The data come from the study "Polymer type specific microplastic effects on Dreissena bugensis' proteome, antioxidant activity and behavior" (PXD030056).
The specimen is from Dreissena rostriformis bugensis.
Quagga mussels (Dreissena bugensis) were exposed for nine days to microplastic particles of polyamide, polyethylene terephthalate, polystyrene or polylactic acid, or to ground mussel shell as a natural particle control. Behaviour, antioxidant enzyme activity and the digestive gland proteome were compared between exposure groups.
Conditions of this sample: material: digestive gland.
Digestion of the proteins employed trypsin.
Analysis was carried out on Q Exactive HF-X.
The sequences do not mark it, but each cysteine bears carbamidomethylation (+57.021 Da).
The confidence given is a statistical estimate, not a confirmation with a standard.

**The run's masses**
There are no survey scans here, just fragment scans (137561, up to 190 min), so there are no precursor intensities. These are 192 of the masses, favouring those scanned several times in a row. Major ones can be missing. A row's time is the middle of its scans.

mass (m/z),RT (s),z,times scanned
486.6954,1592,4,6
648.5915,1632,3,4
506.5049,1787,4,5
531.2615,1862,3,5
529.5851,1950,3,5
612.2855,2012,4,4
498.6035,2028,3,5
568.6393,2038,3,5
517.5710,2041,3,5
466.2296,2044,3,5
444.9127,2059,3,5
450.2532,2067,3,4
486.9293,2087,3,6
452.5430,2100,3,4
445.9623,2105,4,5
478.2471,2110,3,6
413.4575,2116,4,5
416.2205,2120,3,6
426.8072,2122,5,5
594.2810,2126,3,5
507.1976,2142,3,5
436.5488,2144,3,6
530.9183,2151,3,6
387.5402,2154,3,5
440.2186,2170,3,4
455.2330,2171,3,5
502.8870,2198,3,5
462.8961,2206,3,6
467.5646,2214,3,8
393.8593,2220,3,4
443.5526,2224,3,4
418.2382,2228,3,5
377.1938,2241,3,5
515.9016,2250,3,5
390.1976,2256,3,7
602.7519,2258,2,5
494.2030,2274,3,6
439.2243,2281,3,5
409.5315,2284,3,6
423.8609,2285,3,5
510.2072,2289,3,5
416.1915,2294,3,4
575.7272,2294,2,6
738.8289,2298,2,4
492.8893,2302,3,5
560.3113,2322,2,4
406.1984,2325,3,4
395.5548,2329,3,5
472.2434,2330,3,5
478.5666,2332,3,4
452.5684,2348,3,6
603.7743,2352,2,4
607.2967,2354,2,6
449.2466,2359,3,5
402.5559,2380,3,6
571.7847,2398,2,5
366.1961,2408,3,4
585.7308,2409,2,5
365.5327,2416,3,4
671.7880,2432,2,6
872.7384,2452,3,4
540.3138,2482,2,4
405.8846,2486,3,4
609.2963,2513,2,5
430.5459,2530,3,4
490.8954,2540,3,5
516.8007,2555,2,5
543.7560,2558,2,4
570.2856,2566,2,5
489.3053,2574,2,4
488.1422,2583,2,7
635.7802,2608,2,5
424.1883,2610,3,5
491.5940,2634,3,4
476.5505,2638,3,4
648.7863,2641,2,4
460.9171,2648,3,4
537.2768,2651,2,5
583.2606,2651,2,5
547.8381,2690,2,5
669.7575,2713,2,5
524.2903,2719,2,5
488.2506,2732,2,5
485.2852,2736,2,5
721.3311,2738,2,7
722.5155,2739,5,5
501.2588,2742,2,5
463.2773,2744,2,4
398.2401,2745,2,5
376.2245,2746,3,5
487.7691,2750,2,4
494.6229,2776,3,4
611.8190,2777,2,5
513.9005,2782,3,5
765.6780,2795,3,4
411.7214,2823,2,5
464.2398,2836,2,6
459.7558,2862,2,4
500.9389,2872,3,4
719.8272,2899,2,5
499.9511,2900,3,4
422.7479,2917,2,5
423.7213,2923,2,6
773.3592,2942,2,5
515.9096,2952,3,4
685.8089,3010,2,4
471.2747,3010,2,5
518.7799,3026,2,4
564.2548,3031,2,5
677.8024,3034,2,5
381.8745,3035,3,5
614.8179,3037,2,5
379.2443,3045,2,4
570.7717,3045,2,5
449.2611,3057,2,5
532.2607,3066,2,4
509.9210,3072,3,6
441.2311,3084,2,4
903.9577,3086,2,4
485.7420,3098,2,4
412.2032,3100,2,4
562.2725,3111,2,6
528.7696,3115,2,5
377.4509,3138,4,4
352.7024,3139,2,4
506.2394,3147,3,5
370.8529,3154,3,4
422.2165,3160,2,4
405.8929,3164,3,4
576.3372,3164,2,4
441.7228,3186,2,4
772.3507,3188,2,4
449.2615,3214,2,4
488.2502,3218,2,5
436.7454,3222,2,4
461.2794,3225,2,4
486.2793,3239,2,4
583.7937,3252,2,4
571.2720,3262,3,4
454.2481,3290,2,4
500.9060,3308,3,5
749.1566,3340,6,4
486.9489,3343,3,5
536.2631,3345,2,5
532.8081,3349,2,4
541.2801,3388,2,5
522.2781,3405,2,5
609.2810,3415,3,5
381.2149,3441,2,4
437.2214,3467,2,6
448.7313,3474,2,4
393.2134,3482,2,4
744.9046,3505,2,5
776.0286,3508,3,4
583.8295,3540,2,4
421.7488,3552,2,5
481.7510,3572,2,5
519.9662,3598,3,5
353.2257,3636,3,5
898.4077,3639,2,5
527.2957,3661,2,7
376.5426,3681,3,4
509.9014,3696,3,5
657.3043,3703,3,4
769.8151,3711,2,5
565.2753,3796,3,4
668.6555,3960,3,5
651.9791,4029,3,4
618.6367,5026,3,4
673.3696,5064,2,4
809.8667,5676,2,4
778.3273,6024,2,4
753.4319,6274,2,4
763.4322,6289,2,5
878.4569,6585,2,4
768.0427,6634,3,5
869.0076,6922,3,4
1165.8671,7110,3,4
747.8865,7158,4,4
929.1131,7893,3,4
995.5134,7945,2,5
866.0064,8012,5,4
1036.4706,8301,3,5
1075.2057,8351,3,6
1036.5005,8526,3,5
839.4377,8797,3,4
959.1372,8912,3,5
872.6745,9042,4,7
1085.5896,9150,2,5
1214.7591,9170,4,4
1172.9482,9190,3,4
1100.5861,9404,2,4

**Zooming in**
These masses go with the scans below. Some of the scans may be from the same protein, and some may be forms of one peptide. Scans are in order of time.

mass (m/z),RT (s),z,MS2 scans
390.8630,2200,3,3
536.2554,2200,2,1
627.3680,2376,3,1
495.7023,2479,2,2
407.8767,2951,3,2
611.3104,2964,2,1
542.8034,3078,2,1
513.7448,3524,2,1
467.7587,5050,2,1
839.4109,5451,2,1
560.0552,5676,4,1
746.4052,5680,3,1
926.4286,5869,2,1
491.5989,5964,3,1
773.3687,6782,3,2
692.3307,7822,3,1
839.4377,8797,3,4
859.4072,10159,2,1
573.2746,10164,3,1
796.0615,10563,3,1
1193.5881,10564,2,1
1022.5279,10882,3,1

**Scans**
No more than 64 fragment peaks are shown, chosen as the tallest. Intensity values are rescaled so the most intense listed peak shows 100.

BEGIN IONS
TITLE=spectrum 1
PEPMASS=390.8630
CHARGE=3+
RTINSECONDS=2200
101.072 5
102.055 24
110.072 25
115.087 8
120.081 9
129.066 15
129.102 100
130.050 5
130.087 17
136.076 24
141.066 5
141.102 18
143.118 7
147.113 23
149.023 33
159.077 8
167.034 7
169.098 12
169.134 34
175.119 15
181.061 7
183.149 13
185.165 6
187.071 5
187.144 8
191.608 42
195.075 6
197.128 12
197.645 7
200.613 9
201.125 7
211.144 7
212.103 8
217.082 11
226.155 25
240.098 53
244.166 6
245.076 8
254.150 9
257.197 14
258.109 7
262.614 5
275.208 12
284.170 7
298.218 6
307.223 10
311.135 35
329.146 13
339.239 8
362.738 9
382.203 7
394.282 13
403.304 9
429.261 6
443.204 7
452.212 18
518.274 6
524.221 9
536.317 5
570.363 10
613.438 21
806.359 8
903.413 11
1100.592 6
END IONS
First choice: VPAPCQYAHK - confident
Peaks accounted for: 101.072 immonium Q, 110.072 immonium H, 129.102 y1-H2O, 130.087 y1-NH3, 136.076 immonium Y, 147.113 y1, 169.134 a2, 197.128 b2, 284.170 y2, 452.212 y7^2, 518.274 y4, 806.359 y6, 903.413 y7

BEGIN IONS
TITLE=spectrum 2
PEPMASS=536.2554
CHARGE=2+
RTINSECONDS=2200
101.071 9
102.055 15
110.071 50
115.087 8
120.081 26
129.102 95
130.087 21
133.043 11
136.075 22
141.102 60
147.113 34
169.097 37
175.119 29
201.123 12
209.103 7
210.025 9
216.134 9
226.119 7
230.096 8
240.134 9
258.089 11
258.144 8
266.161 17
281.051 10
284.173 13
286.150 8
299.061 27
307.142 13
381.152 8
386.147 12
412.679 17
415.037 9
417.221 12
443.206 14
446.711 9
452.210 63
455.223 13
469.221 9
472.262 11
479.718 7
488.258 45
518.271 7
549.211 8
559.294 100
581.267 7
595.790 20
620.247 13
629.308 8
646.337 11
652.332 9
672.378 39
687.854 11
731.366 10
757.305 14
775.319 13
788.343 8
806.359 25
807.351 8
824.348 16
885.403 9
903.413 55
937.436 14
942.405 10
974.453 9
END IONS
Relative to scan 1, the neutral mass is about 99.07 Da lighter. The peaks in common include that scan's y1, y2, y4, y6, y7 and y7^2.
First choice: PAPCQYAHK - confident
Peaks accounted for: 101.071 immonium Q, 110.071 immonium H, 129.102 y1-H2O, 130.087 y1-NH3, 133.043 immonium C(cam), 136.075 immonium Y, 141.102 a2, 147.113 y1, 169.097 b2, 266.161 y2-H2O, 284.173 y2, 386.147 internal PCQ, 452.210 y7^2, 518.271 y4, 549.211 internal PCQY, 620.247 internal PCQYA, 629.308 y5-NH3, 646.337 y5, 757.305 internal PCQYAH, 788.343 b7, 806.359 y6, 903.413 y7, 974.453 y8

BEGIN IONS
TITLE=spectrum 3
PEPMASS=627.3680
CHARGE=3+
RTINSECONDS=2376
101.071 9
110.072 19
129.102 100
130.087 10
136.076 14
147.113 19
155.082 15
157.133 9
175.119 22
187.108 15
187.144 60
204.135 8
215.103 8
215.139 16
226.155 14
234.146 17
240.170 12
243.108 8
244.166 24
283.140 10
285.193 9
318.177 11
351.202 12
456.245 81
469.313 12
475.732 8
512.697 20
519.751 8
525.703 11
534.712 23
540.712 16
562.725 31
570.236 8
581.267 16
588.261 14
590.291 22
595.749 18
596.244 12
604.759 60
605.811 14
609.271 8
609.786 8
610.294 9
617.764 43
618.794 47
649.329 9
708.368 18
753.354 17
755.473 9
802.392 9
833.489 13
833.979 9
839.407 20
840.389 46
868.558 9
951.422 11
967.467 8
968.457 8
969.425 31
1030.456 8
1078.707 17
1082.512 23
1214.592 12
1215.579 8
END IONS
First choice: no peptide assigned

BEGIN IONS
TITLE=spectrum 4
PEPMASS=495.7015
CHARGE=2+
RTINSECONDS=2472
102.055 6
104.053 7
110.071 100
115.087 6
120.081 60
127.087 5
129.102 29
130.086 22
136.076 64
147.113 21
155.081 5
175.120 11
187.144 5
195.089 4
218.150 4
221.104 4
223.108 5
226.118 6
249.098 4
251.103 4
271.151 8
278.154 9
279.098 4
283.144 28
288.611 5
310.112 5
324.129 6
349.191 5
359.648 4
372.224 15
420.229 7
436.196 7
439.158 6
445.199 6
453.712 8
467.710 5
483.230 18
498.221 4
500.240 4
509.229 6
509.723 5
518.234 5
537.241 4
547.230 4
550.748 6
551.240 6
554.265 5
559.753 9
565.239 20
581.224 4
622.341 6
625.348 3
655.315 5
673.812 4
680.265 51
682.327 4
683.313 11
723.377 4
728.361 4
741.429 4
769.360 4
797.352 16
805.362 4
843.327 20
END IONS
First choice: FYDECTR - confident
Peaks accounted for: 102.055 immonium E, 120.081 immonium F, 136.076 immonium Y, 175.120 y1, 283.144 a2, 436.196 y3, 547.230 y4-H2O, 565.239 y4, 680.265 y5, 843.327 y6

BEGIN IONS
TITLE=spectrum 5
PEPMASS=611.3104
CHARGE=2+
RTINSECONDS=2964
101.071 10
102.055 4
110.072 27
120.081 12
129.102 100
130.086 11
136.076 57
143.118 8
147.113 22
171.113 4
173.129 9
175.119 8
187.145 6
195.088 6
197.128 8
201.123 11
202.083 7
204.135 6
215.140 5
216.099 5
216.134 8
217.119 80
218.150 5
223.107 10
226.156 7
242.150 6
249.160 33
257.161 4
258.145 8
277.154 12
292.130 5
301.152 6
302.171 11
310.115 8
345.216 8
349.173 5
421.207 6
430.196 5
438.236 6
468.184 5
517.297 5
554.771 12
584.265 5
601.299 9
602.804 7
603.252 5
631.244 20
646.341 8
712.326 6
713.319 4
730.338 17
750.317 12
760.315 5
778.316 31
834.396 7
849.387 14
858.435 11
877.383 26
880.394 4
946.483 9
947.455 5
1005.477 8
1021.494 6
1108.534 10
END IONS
First choice: not identified

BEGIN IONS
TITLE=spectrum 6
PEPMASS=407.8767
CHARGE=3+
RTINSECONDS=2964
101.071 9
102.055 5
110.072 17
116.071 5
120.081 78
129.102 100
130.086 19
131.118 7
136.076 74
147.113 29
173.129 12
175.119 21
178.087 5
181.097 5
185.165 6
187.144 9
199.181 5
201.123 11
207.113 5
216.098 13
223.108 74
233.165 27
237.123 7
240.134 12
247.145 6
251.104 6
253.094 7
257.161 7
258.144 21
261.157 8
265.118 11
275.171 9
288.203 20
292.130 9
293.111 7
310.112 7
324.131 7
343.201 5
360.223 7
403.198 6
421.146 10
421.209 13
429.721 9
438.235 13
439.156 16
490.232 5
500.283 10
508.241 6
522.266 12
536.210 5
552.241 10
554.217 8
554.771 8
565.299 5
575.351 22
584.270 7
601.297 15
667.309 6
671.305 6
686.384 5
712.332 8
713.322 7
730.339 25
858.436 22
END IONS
First choice: unidentified

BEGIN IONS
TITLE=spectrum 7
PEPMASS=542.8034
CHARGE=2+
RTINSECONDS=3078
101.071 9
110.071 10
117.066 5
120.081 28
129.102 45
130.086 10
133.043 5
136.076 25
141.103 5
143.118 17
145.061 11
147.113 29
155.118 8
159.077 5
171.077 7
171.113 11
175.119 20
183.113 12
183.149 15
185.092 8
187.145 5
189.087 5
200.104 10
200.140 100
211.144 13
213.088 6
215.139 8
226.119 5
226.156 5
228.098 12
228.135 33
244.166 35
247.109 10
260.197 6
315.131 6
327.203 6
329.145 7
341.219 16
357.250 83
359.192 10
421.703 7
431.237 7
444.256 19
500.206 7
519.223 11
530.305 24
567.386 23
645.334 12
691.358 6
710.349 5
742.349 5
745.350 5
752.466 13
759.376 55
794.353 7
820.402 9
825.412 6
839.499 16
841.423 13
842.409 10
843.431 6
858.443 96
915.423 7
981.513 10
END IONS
First choice: SGTSGQPIPLK - confident
Peaks accounted for: 101.071 immonium Q, 117.066 a2, 129.102 y1-H2O, 130.086 y1-NH3, 145.061 b2, 147.113 y1, 228.098 b3-H2O, 260.197 y2, 315.131 b4-H2O, 357.250 y3, 500.206 b6-H2O, 567.386 y5, 710.349 b8-H2O, 752.466 y7, 825.412 b9, 839.499 y8
Further peaks fit a co-eluting peptide: NIVNDVQQR (2+, m/z 543.29): 175.119 y1, 228.135 b2, 327.203 b3, 431.237 y3, 530.305 y4, 645.334 y5, 759.376 y6, 858.443 y7

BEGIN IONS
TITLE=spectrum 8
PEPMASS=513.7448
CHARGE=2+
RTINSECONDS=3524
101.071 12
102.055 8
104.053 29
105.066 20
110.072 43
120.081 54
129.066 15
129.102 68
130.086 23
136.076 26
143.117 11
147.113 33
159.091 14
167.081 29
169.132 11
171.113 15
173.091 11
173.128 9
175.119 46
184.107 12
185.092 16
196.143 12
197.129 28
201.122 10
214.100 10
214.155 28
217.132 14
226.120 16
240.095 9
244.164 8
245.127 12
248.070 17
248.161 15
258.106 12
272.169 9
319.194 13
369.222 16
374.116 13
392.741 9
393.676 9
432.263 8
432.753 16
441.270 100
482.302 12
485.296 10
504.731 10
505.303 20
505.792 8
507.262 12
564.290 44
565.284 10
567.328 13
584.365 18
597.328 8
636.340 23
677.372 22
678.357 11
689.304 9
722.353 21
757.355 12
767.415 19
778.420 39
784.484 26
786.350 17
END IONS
First choice: QMMMSVATK - confident
Peaks accounted for: 101.071 a1, 104.053 immonium M, 129.102 y1-H2O, 130.086 y1-NH3, 147.113 y1, 201.122 y4-NH3^2, 248.161 y2, 319.194 y3, 374.116 b3-NH3, 505.303 y5, 636.340 y6

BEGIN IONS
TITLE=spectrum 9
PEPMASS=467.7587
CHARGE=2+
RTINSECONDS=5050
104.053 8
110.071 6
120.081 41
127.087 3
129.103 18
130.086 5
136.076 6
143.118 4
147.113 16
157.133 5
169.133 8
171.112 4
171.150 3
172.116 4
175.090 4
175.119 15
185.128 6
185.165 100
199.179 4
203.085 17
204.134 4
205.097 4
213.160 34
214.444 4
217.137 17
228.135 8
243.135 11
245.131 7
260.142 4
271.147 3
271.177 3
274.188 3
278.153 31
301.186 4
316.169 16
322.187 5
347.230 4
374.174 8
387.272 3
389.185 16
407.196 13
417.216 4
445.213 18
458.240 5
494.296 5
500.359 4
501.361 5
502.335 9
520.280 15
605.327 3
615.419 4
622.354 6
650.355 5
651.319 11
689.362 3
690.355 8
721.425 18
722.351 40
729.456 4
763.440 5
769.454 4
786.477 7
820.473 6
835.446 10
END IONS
First choice: VLAMIEMK - confident
Peaks accounted for: 104.053 immonium M, 129.103 y1-H2O, 130.086 y1-NH3, 147.113 y1, 157.133 internal LA-CO, 175.090 internal AM-CO, 185.128 internal LA, 185.165 a2, 203.085 internal AM, 213.160 b2, 217.137 internal MI-CO, 243.135 internal IE, 245.131 internal MI, 260.142 y2-H2O, 278.153 y2, 316.169 internal LAM, 374.174 internal MIE, 389.185 y3-H2O, 407.196 y3, 445.213 internal AMIE, 520.280 y4, 651.319 y5, 722.351 y6, 835.446 y7

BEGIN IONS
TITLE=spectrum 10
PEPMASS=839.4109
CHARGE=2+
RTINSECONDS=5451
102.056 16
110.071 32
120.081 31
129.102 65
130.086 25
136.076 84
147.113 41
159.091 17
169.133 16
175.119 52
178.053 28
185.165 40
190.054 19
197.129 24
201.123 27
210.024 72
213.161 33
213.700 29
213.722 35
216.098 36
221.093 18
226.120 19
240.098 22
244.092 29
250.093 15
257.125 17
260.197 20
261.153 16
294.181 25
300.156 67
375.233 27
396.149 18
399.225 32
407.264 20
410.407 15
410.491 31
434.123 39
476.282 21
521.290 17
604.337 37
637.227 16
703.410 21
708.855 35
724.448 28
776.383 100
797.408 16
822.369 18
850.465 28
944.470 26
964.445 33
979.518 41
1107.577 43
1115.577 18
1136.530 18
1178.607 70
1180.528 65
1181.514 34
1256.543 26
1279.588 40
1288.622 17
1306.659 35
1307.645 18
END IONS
First choice: NEQQAQEFVQTLSR - confident
Peaks accounted for: 102.056 immonium E, 120.081 immonium F, 175.119 y1, 216.098 a2, 244.092 b2, 375.233 y3, 476.282 y4, 604.337 y5, 703.410 y6, 708.855 y12-H2O^2, 850.465 y7, 979.518 y8, 1107.577 y9, 1178.607 y10, 1306.659 y11

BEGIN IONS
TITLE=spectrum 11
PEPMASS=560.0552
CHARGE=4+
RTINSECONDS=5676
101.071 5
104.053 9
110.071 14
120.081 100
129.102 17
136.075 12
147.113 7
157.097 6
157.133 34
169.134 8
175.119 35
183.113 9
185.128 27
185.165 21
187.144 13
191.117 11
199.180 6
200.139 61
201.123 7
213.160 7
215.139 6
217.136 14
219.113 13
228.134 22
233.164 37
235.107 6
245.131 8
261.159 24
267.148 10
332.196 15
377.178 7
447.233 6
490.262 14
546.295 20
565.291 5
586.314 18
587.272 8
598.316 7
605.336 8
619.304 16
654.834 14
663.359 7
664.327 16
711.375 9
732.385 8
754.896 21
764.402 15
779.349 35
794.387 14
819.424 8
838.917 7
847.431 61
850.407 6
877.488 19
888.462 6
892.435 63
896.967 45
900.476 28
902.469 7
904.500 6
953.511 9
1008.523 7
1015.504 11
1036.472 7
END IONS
First choice: LAFLVGQSIHRDPAIELS(fo)DK - probable
Peaks accounted for: 101.071 immonium Q, 110.071 immonium H, 120.081 immonium F, 129.102 y1-H2O, 147.113 y1, 157.097 internal VG, 157.133 a2, 183.113 internal SI-H2O, 185.128 b2, 185.165 internal LV-CO, 191.117 internal AF-CO, 201.123 internal SI, 213.160 internal LV, 219.113 internal AF, 233.164 internal FL-CO, 261.159 internal FL, 332.196 b3, 490.262 y4, 565.291 y15^3, 586.314 y10^2, 598.316 y16^3, 619.304 y5, 654.834 y11^2, 711.375 y12^2, 732.385 y6, 754.896 y13^2, 838.917 y15-NH3^2, 847.431 y15^2, 888.462 y16-NH3^2, 896.967 y16^2, 900.476 y8, 953.511 y17^2, 1015.504 y9

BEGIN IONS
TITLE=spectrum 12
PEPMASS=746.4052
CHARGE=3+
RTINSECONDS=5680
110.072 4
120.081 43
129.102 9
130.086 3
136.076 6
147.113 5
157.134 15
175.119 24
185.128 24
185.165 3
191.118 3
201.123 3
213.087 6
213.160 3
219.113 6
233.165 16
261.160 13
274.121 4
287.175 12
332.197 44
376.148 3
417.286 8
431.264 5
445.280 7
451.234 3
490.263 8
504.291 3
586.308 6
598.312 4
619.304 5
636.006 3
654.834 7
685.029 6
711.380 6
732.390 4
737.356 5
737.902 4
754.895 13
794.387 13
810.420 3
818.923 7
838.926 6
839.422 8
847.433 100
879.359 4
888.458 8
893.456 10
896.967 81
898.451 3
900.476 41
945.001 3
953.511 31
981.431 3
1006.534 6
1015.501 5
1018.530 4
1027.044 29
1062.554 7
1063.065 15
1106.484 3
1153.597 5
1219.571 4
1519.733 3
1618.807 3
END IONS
The same neutral mass as scan 11, at another charge and at about the same time. The peaks in common include scan 11's y9, y10^2, y11^2, y12^2, y13^2, y15^2, y16^2 and y17^2.
First choice: LAFLVGQSIHRDPAIELS(fo)DK - probable
Peaks accounted for: 110.072 immonium H, 120.081 immonium F, 129.102 y1-H2O, 130.086 y1-NH3, 147.113 y1, 157.134 a2, 185.128 b2, 185.165 internal LV-CO, 191.118 internal AF-CO, 201.123 internal SI, 213.087 internal DP, 213.160 internal LV, 219.113 internal AF, 233.165 internal FL-CO, 261.160 internal FL, 332.197 b3, 417.286 a4, 445.280 b4, 490.263 y4, 586.308 y10^2, 619.304 y5, 636.006 y17^3, 654.834 y11^2, 685.029 y18^3, 711.380 y12^2, 732.390 y6, 754.895 y13^2, 810.420 y14-NH3^2, 818.923 y14^2, 838.926 y15-NH3^2, 839.422 y15-NH3^2 iso1, 847.433 y15^2, 888.458 y16-NH3^2, 896.967 y16^2, 900.476 y8, 945.001 y17-NH3^2, 953.511 y17^2, 1015.501 y9, 1018.530 y18-NH3^2, 1027.044 y18^2, 1062.554 y19^2, 1063.065 y19^2 iso1, 1153.597 y10-H2O, 1618.807 y14-H2O

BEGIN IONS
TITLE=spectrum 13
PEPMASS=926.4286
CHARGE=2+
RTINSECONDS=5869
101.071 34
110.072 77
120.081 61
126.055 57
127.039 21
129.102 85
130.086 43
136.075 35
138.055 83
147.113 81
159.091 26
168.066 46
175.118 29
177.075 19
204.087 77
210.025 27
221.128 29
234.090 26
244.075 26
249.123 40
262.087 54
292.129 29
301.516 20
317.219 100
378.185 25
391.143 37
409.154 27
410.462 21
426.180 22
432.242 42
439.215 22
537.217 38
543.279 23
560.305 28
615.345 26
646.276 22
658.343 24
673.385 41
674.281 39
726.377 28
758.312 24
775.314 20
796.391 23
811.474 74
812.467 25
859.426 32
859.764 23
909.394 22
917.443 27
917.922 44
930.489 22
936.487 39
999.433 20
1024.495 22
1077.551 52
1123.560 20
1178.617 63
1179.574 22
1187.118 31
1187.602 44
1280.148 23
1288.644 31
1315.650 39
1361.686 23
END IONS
First choice: CTFQHTFQELQDGLK - probable
Peaks accounted for: 101.071 immonium Q, 110.072 immonium H, 120.081 immonium F, 129.102 y1-H2O, 130.086 y1-NH3, 147.113 y1, 221.128 internal TF-CO, 234.090 a2, 244.075 b2-H2O, 249.123 internal TF, 262.087 b2, 317.219 y3, 391.143 b3-H2O, 409.154 b3, 432.242 y4, 537.217 b4, 543.279 y5-NH3, 560.305 y5, 646.276 a5, 658.343 y11^2, 673.385 y6, 674.281 b5, 775.314 b6, 917.443 p-H2O^2, 917.922 p-NH3^2, 930.489 y8, 1077.551 y9, 1178.617 y10, 1315.650 y11

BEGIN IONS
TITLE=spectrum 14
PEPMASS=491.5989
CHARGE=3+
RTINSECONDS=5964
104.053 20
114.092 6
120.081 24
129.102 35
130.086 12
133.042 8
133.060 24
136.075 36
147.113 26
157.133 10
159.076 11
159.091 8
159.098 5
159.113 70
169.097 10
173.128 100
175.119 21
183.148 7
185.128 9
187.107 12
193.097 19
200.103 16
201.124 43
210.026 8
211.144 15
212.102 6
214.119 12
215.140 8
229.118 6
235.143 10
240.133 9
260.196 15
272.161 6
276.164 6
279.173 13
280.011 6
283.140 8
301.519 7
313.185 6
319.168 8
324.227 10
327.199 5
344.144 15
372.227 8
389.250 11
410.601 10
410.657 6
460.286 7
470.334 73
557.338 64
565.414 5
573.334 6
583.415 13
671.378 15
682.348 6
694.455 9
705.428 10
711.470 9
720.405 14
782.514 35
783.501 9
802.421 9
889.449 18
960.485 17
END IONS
First choice: SVGGVIASMNPALTR - confident
Peaks accounted for: 104.053 immonium M, 159.113 a2, 169.097 b2-H2O, 175.119 y1, 187.107 b2, 214.119 internal VGG, 272.161 internal IAS, 276.164 y2, 279.173 y5^2, 283.140 b4-H2O, 313.185 internal VGGV, 327.199 internal GGVI, 372.227 y3-NH3, 389.250 y3, 460.286 y4, 557.338 y5, 671.378 b8, 802.421 b9, 889.449 y8, 960.485 y9

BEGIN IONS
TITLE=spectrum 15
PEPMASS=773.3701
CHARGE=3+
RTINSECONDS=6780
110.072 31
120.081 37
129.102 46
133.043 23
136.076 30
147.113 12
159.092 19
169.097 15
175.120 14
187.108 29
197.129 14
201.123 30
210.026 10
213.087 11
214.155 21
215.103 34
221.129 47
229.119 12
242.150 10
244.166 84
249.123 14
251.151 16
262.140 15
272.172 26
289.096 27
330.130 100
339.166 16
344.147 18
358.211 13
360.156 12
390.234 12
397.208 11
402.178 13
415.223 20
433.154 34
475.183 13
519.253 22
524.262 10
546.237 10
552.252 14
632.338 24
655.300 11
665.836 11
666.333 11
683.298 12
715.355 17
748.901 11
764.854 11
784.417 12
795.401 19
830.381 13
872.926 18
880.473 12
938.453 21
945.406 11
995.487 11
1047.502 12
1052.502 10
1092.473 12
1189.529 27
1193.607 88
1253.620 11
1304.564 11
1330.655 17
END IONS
First choice: VDDIMWDIHPTDTFELKDK - confident
Peaks accounted for: 110.072 immonium H, 120.081 immonium F, 129.102 y1-H2O, 147.113 y1, 159.092 immonium W, 187.108 a2, 215.103 b2, 262.140 y2, 330.130 b3, 344.147 internal DDI, 360.156 internal DIM, 390.234 y3, 433.154 internal MWD, 475.183 internal DDIM, 546.237 internal DIMW, 552.252 internal WDIH, 665.836 y11^2, 666.333 y11^2 iso1, 872.926 y14^2, 880.473 y7, 938.453 y15^2, 995.487 y8, 1052.502 y17^2, 1193.607 y10, 1330.655 y11
Further peaks fit a co-eluting peptide: QIDPFDDGAWEPR (2+, m/z 773.35): 175.120 y1, 242.150 b2, 272.172 y2, 715.355 y6, 830.381 y7, 945.406 y8, 1092.473 y9, 1189.529 y10

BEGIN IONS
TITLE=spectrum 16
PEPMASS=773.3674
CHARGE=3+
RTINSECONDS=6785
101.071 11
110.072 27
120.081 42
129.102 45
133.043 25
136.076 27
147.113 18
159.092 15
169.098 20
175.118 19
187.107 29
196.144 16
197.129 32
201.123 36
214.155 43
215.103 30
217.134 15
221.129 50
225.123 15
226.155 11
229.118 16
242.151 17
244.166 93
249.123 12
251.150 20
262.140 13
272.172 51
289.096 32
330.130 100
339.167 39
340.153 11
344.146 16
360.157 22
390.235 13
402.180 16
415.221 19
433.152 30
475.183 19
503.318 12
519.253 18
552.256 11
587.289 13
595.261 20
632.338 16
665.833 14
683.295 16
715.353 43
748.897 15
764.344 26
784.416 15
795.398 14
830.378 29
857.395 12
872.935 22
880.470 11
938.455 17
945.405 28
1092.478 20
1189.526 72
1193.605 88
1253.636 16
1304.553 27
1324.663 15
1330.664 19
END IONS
Same precursor as scan 15 and at about the same time. The peaks in common include that scan's y2, y3, y7, y10, y11, y11^2, y14^2 and y15^2.
First choice: VDDIMWDIHPTDTFELKDK - confident
Peaks accounted for: 110.072 immonium H, 120.081 immonium F, 129.102 y1-H2O, 147.113 y1, 159.092 immonium W, 187.107 a2, 215.103 b2, 262.140 y2, 330.130 b3, 344.146 internal DDI, 360.157 internal DIM, 390.235 y3, 433.152 internal MWD, 475.183 internal DDIM, 503.318 y4, 552.256 internal WDIH, 665.833 y11^2, 872.935 y14^2, 880.470 y7, 938.455 y15^2, 1193.605 y10, 1330.664 y11
Further peaks fit a co-eluting peptide: QIDPFDDGAWEPR (2+, m/z 773.35): 175.118 y1, 242.151 b2, 272.172 y2, 587.289 y4, 715.353 y6, 830.378 y7, 945.405 y8, 1092.478 y9, 1189.526 y10, 1304.553 y11

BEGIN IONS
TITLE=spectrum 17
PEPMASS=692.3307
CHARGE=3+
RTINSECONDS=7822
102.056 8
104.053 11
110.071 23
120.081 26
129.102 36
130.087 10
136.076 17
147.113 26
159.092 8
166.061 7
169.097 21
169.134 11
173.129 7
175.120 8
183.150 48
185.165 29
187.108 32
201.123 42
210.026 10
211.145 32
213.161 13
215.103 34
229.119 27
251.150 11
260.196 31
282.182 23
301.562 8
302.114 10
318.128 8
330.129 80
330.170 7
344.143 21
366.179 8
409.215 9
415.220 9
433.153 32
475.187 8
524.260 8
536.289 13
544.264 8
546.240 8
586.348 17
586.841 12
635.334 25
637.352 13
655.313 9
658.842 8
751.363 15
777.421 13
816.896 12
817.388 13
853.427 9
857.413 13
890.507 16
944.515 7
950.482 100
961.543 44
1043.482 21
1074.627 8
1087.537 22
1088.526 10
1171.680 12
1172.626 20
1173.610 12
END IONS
Against scan 16, this peptide measures about 243.11 Da lighter. The peaks in common include scan 16's b2, b3 and y1. Moved by the same mass, divided by the ion's charge: that scan's y7 to 637.352 (y5 here), y10 to 950.482 (y8 here), y11 to 1087.537 (y9 here), y14^2 to 751.363 (y12^2 here), y15^2 to 816.896 (y13^2 here).
First choice: VDDIMWDIHPTDTFELK - confident
Peaks accounted for: 102.056 immonium E, 104.053 immonium M, 110.071 immonium H, 120.081 immonium F, 129.102 y1-H2O, 130.087 y1-NH3, 147.113 y1, 159.092 immonium W, 187.108 a2, 215.103 b2, 260.196 y2, 318.128 internal TDT, 330.129 b3, 344.143 internal DDI, 366.179 internal DIH, 433.153 internal MWD, 475.187 internal DDIM, 546.240 internal DIMW, 637.352 y5, 751.363 y12^2, 816.896 y13^2, 853.427 y7, 950.482 y8, 1087.537 y9

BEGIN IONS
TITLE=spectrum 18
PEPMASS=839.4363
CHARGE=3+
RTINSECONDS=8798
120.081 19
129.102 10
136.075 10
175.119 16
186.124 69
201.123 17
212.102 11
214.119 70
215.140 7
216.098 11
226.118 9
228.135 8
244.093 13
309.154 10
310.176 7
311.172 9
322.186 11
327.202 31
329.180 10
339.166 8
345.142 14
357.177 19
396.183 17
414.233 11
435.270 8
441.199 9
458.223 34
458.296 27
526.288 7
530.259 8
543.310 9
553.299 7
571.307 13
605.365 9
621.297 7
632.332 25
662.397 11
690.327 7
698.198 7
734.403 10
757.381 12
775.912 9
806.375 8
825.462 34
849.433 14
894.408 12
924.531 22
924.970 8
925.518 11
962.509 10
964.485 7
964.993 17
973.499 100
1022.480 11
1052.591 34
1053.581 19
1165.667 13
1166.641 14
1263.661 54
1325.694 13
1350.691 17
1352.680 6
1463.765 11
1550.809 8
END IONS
First choice: LTNELPPNSPQCIQVYNIIFR - confident
Peaks accounted for: 120.081 immonium F, 136.075 immonium Y, 175.119 y1, 215.140 b2, 309.154 internal PPN, 311.172 b3-H2O, 322.186 y2, 329.180 b3, 339.166 internal NEL-H2O, 345.142 internal TNE, 357.177 internal NEL, 435.270 y3, 441.199 b4-NH3, 458.223 b4, 543.310 a5, 553.299 b5-H2O, 571.307 b5, 621.297 internal PPNSPQ, 662.397 y5, 775.912 y12^2, 825.462 y6, 924.531 y7, 924.970 y15^2, 964.485 y16-H2O^2, 964.993 y16-NH3^2, 973.499 y16^2, 1052.591 y8, 1165.667 y9, 1325.694 y10, 1550.809 y12

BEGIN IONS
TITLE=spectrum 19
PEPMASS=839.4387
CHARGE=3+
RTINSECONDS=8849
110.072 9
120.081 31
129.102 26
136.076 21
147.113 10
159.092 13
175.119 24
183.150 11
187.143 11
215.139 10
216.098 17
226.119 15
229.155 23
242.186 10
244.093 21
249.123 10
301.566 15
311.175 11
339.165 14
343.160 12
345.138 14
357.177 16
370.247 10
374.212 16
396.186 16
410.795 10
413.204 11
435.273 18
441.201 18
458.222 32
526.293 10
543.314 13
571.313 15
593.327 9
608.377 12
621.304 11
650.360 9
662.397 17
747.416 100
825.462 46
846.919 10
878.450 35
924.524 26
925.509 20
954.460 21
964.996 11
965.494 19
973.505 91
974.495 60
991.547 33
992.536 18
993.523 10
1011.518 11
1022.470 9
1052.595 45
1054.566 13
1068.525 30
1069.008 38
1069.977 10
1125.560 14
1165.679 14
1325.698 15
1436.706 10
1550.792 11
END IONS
Same precursor as scan 18. Shared peaks include that scan's y5, y6, y7, y8, y9, y10, y12 and y16^2.
First choice: LTNELPPNSPQCIQVYNIIFR - confident
Peaks accounted for: 120.081 immonium F, 136.076 immonium Y, 175.119 y1, 187.143 a2, 215.139 b2, 216.098 internal TN, 226.119 internal PQ, 244.093 internal NE, 311.175 b3-H2O, 339.165 internal NEL-H2O, 345.138 internal TNE, 357.177 internal NEL, 396.186 internal PPNS, 435.273 y3, 441.201 b4-NH3, 458.222 b4, 543.314 a5, 571.313 b5, 650.360 b6-H2O, 662.397 y5, 747.416 b7-H2O, 825.462 y6, 924.524 y7, 964.996 y16-NH3^2, 965.494 y16-NH3^2 iso1, 973.505 y16^2, 1052.595 y8, 1165.679 y9, 1325.698 y10, 1550.792 y12

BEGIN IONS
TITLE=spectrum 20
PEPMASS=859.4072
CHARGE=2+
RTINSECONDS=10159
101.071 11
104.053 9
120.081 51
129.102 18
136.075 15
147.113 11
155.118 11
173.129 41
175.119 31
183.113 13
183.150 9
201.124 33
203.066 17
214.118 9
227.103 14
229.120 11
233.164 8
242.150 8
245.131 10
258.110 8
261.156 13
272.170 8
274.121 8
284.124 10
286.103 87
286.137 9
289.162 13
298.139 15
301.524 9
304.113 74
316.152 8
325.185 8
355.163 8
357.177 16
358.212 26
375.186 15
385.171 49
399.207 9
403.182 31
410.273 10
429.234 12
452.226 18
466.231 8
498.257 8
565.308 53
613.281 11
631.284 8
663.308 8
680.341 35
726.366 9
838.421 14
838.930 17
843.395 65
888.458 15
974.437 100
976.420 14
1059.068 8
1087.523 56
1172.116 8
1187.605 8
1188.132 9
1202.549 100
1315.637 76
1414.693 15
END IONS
First choice: SDTVLDIMYDLYNR - confident
Peaks accounted for: 104.053 immonium M, 136.075 immonium Y, 173.129 internal TV-CO, 175.119 y1, 183.113 internal TV-H2O, 201.124 internal TV, 203.066 b2, 229.120 internal LD, 245.131 internal IM, 286.103 b3-H2O, 289.162 y2, 298.139 internal DTV-H2O, 304.113 b3, 316.152 internal DTV, 375.186 a4, 385.171 b4-H2O, 403.182 b4, 429.234 internal DTVL, 452.226 y3, 498.257 b5-H2O, 565.308 y4, 613.281 b6-H2O, 631.284 b6, 663.308 y5-NH3, 680.341 y5, 726.366 b7-H2O, 843.395 y6, 974.437 y7, 1087.523 y8, 1202.549 y9, 1315.637 y10, 1414.693 y11

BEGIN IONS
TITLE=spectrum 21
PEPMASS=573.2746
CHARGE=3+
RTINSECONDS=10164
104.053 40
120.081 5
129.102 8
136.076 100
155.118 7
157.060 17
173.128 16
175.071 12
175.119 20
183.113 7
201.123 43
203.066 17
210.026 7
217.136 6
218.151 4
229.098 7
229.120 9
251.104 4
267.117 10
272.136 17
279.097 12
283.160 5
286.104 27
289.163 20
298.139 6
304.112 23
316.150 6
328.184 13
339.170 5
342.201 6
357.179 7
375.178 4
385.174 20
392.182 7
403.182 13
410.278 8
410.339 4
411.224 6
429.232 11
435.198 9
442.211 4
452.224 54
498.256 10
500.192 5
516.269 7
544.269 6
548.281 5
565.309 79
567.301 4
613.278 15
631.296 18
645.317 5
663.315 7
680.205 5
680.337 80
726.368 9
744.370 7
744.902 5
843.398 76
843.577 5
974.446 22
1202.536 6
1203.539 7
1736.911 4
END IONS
The same neutral mass as scan 20, in a different charge state and at about the same time. The peaks in common include that scan's y1, y2, y3, y4, y5, y6, y7 and y9.
First choice: SDTVLDIMYDLYNR - confident
Peaks accounted for: 104.053 immonium M, 136.076 immonium Y, 173.128 internal TV-CO, 175.071 a2, 175.119 y1, 183.113 internal TV-H2O, 201.123 internal TV, 203.066 b2, 229.120 internal LD, 251.104 internal YD-CO, 272.136 y2-NH3, 279.097 internal YD, 283.160 y4^2, 286.104 b3-H2O, 289.163 y2, 298.139 internal DTV-H2O, 304.112 b3, 316.150 internal DTV, 342.201 internal LDI, 385.174 b4-H2O, 392.182 internal YDL, 403.182 b4, 429.232 internal DTVL, 435.198 y3-NH3, 452.224 y3, 498.256 b5-H2O, 516.269 b5, 544.269 y8^2, 548.281 y4-NH3, 565.309 y4, 613.278 b6-H2O, 631.296 b6, 663.315 y5-NH3, 680.337 y5, 726.368 b7-H2O, 744.370 b7, 843.398 y6, 974.446 y7, 1202.536 y9, 1203.539 y9 iso1

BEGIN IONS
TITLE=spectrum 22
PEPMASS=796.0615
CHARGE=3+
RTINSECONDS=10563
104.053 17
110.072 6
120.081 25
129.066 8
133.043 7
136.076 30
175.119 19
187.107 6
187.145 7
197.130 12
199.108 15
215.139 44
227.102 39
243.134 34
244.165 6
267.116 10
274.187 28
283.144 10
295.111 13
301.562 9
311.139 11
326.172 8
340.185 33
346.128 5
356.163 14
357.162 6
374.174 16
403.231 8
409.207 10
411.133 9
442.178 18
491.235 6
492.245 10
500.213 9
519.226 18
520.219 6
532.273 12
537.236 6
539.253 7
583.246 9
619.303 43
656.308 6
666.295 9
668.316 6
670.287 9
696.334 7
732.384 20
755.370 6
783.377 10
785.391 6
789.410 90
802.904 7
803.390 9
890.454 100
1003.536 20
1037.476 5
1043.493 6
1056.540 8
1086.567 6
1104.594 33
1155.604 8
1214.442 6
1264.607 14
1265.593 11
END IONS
First choice: EIMYFVPELCTLTGLSEEVR - confident
Peaks accounted for: 104.053 immonium M, 120.081 immonium F, 133.043 immonium C(cam), 136.076 immonium Y, 175.119 y1, 197.130 internal VP, 199.108 internal PE-CO, 215.139 a2, 227.102 internal PE, 243.134 b2, 267.116 internal MY-CO, 274.187 y2, 283.144 internal YF-CO, 295.111 internal MY, 311.139 internal YF, 326.172 internal VPE, 340.185 internal PEL, 346.128 internal SEE, 356.163 b3-H2O, 374.174 b3, 403.231 y3, 442.178 internal MYF, 519.226 b4-H2O, 532.273 y4, 537.236 b4, 619.303 y5, 666.295 b5-H2O, 732.384 y6, 783.377 b6, 789.410 y7, 890.454 y8, 1003.536 y9, 1086.567 y10-H2O, 1104.594 y10, 1264.607 y11

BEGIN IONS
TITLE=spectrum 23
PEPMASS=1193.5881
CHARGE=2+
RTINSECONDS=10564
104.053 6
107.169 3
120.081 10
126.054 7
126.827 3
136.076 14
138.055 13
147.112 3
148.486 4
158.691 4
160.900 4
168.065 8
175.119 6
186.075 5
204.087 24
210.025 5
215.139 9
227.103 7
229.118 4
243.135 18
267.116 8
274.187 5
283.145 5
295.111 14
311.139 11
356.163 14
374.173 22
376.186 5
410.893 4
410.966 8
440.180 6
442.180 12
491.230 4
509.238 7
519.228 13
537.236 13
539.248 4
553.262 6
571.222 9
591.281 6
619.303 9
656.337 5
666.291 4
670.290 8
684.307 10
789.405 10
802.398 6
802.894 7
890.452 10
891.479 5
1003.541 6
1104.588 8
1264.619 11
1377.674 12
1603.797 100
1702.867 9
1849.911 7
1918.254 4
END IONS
The same neutral mass as scan 22, in a different charge state and at about the same time. The peaks in common include that scan's y1, y2, y5, y7, y8, y9, y10 and y11.
First choice: EIMYFVPELCTLTGLSEEVR - confident
Peaks accounted for: 104.053 immonium M, 120.081 immonium F, 136.076 immonium Y, 175.119 y1, 215.139 a2, 227.103 internal PE, 229.118 internal EV, 243.135 b2, 267.116 internal MY-CO, 274.187 y2, 283.145 internal YF-CO, 295.111 internal MY, 311.139 internal YF, 356.163 b3-H2O, 374.173 b3, 442.180 internal MYF, 519.228 b4-H2O, 537.236 b4, 619.303 y5, 666.291 b5-H2O, 684.307 b5, 789.405 y7, 802.398 y14^2, 802.894 y14^2 iso1, 890.452 y8, 1003.541 y9, 1104.588 y10, 1264.619 y11, 1603.797 y14, 1702.867 y15

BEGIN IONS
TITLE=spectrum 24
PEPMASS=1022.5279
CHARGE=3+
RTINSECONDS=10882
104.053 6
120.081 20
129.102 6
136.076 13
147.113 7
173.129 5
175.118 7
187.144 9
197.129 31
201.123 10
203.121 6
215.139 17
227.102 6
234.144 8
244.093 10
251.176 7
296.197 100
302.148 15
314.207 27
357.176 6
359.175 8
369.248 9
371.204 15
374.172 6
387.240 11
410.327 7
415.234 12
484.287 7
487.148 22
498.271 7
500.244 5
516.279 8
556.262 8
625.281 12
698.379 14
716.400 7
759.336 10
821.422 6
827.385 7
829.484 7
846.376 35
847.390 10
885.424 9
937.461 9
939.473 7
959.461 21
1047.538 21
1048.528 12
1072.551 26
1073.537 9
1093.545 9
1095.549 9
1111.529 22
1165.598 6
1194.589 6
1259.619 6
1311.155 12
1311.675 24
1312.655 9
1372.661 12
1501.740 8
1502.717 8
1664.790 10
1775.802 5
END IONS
First choice: LTVMPGFITSILQYESNVLLSCDISHK - confident
Peaks accounted for: 104.053 immonium M, 120.081 immonium F, 129.102 y1-H2O, 136.076 immonium Y, 147.113 y1, 187.144 a2, 197.129 b2-H2O, 215.139 b2, 296.197 b3-H2O, 302.148 internal PGF, 314.207 b3, 371.204 y3, 415.234 internal PGFI, 484.287 y4, 516.279 internal PGFIT, 759.336 y6, 846.376 y7, 959.461 y8, 1047.538 b10, 1072.551 y9, 1095.549 y19-NH3^2, 1311.155 y23^2, 1501.740 y13, 1664.790 y14, 1775.802 y15-NH3
Further peaks fit a co-eluting peptide: SLGQNPTEAELQDMINEVDADGNGTIDFPEFLTM(ox)MAR (4+, m/z 1022.21): 175.118 y1, 201.123 b2, 500.244 b5, 625.281 y5, 827.385 b8, 1111.529 y9

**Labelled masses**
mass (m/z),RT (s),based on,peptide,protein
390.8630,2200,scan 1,VPAPCQYAHK,Piwi (A0A9D4J1P3)
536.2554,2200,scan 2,PAPCQYAHK,Piwi (A0A9D4J1P3)
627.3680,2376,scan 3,no label,-
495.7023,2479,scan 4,FYDECTR,Piwi (A0A9D4J1P3)
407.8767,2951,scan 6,no label,-
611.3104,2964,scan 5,no label,-
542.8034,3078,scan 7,SGTSGQPIPLK,Piwi (A0A9D4J1P3)
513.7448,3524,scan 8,QMMMSVATK,Piwi (A0A9D4J1P3)
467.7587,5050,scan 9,VLAMIEMK,Piwi (A0A9D4J1P3)
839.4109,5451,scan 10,NEQQAQEFVQTLSR,Piwi (A0A9D4J1P3)
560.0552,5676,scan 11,LAFLVGQSIHRDPAIELS(fo)DK,Piwi (A0A9D4J1P3)
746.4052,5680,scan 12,LAFLVGQSIHRDPAIELS(fo)DK,Piwi (A0A9D4J1P3)
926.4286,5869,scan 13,CTFQHTFQELQDGLK,Piwi (A0A9D4J1P3)
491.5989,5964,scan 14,SVGGVIASMNPALTR,Piwi (A0A9D4J1P3)
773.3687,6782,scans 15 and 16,VDDIMWDIHPTDTFELKDK,Piwi (A0A9D4J1P3)
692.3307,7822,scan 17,VDDIMWDIHPTDTFELK,Piwi (A0A9D4J1P3)
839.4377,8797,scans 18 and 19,LTNELPPNSPQCIQVYNIIFR,Piwi (A0A9D4J1P3)
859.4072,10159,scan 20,SDTVLDIMYDLYNR,Piwi (A0A9D4J1P3)
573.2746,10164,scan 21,SDTVLDIMYDLYNR,Piwi (A0A9D4J1P3)
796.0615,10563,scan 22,EIMYFVPELCTLTGLSEEVR,Piwi (A0A9D4J1P3)
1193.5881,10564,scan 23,EIMYFVPELCTLTGLSEEVR,Piwi (A0A9D4J1P3)
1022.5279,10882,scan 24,LTVMPGFITSILQYESNVLLSCDISHK,Piwi (A0A9D4J1P3)

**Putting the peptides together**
- Scans 1, 2, 4, 7, 8, 9, 10, 11, 12, 13, 14, 15, 16, 17, 18, 19, 20, 21, 22, 23 and 24: 16 peptides of Piwi (DPMN_150059, A0A9D4J1P3, Dreissena polymorpha). These scans cover residues 172-182, 265-285, 287-294, 314-340, 344-357, 362-368, 386-404, 444-463, 570-583, 662-670, 710-724, 729-743 and 896-925 of its 929 residues.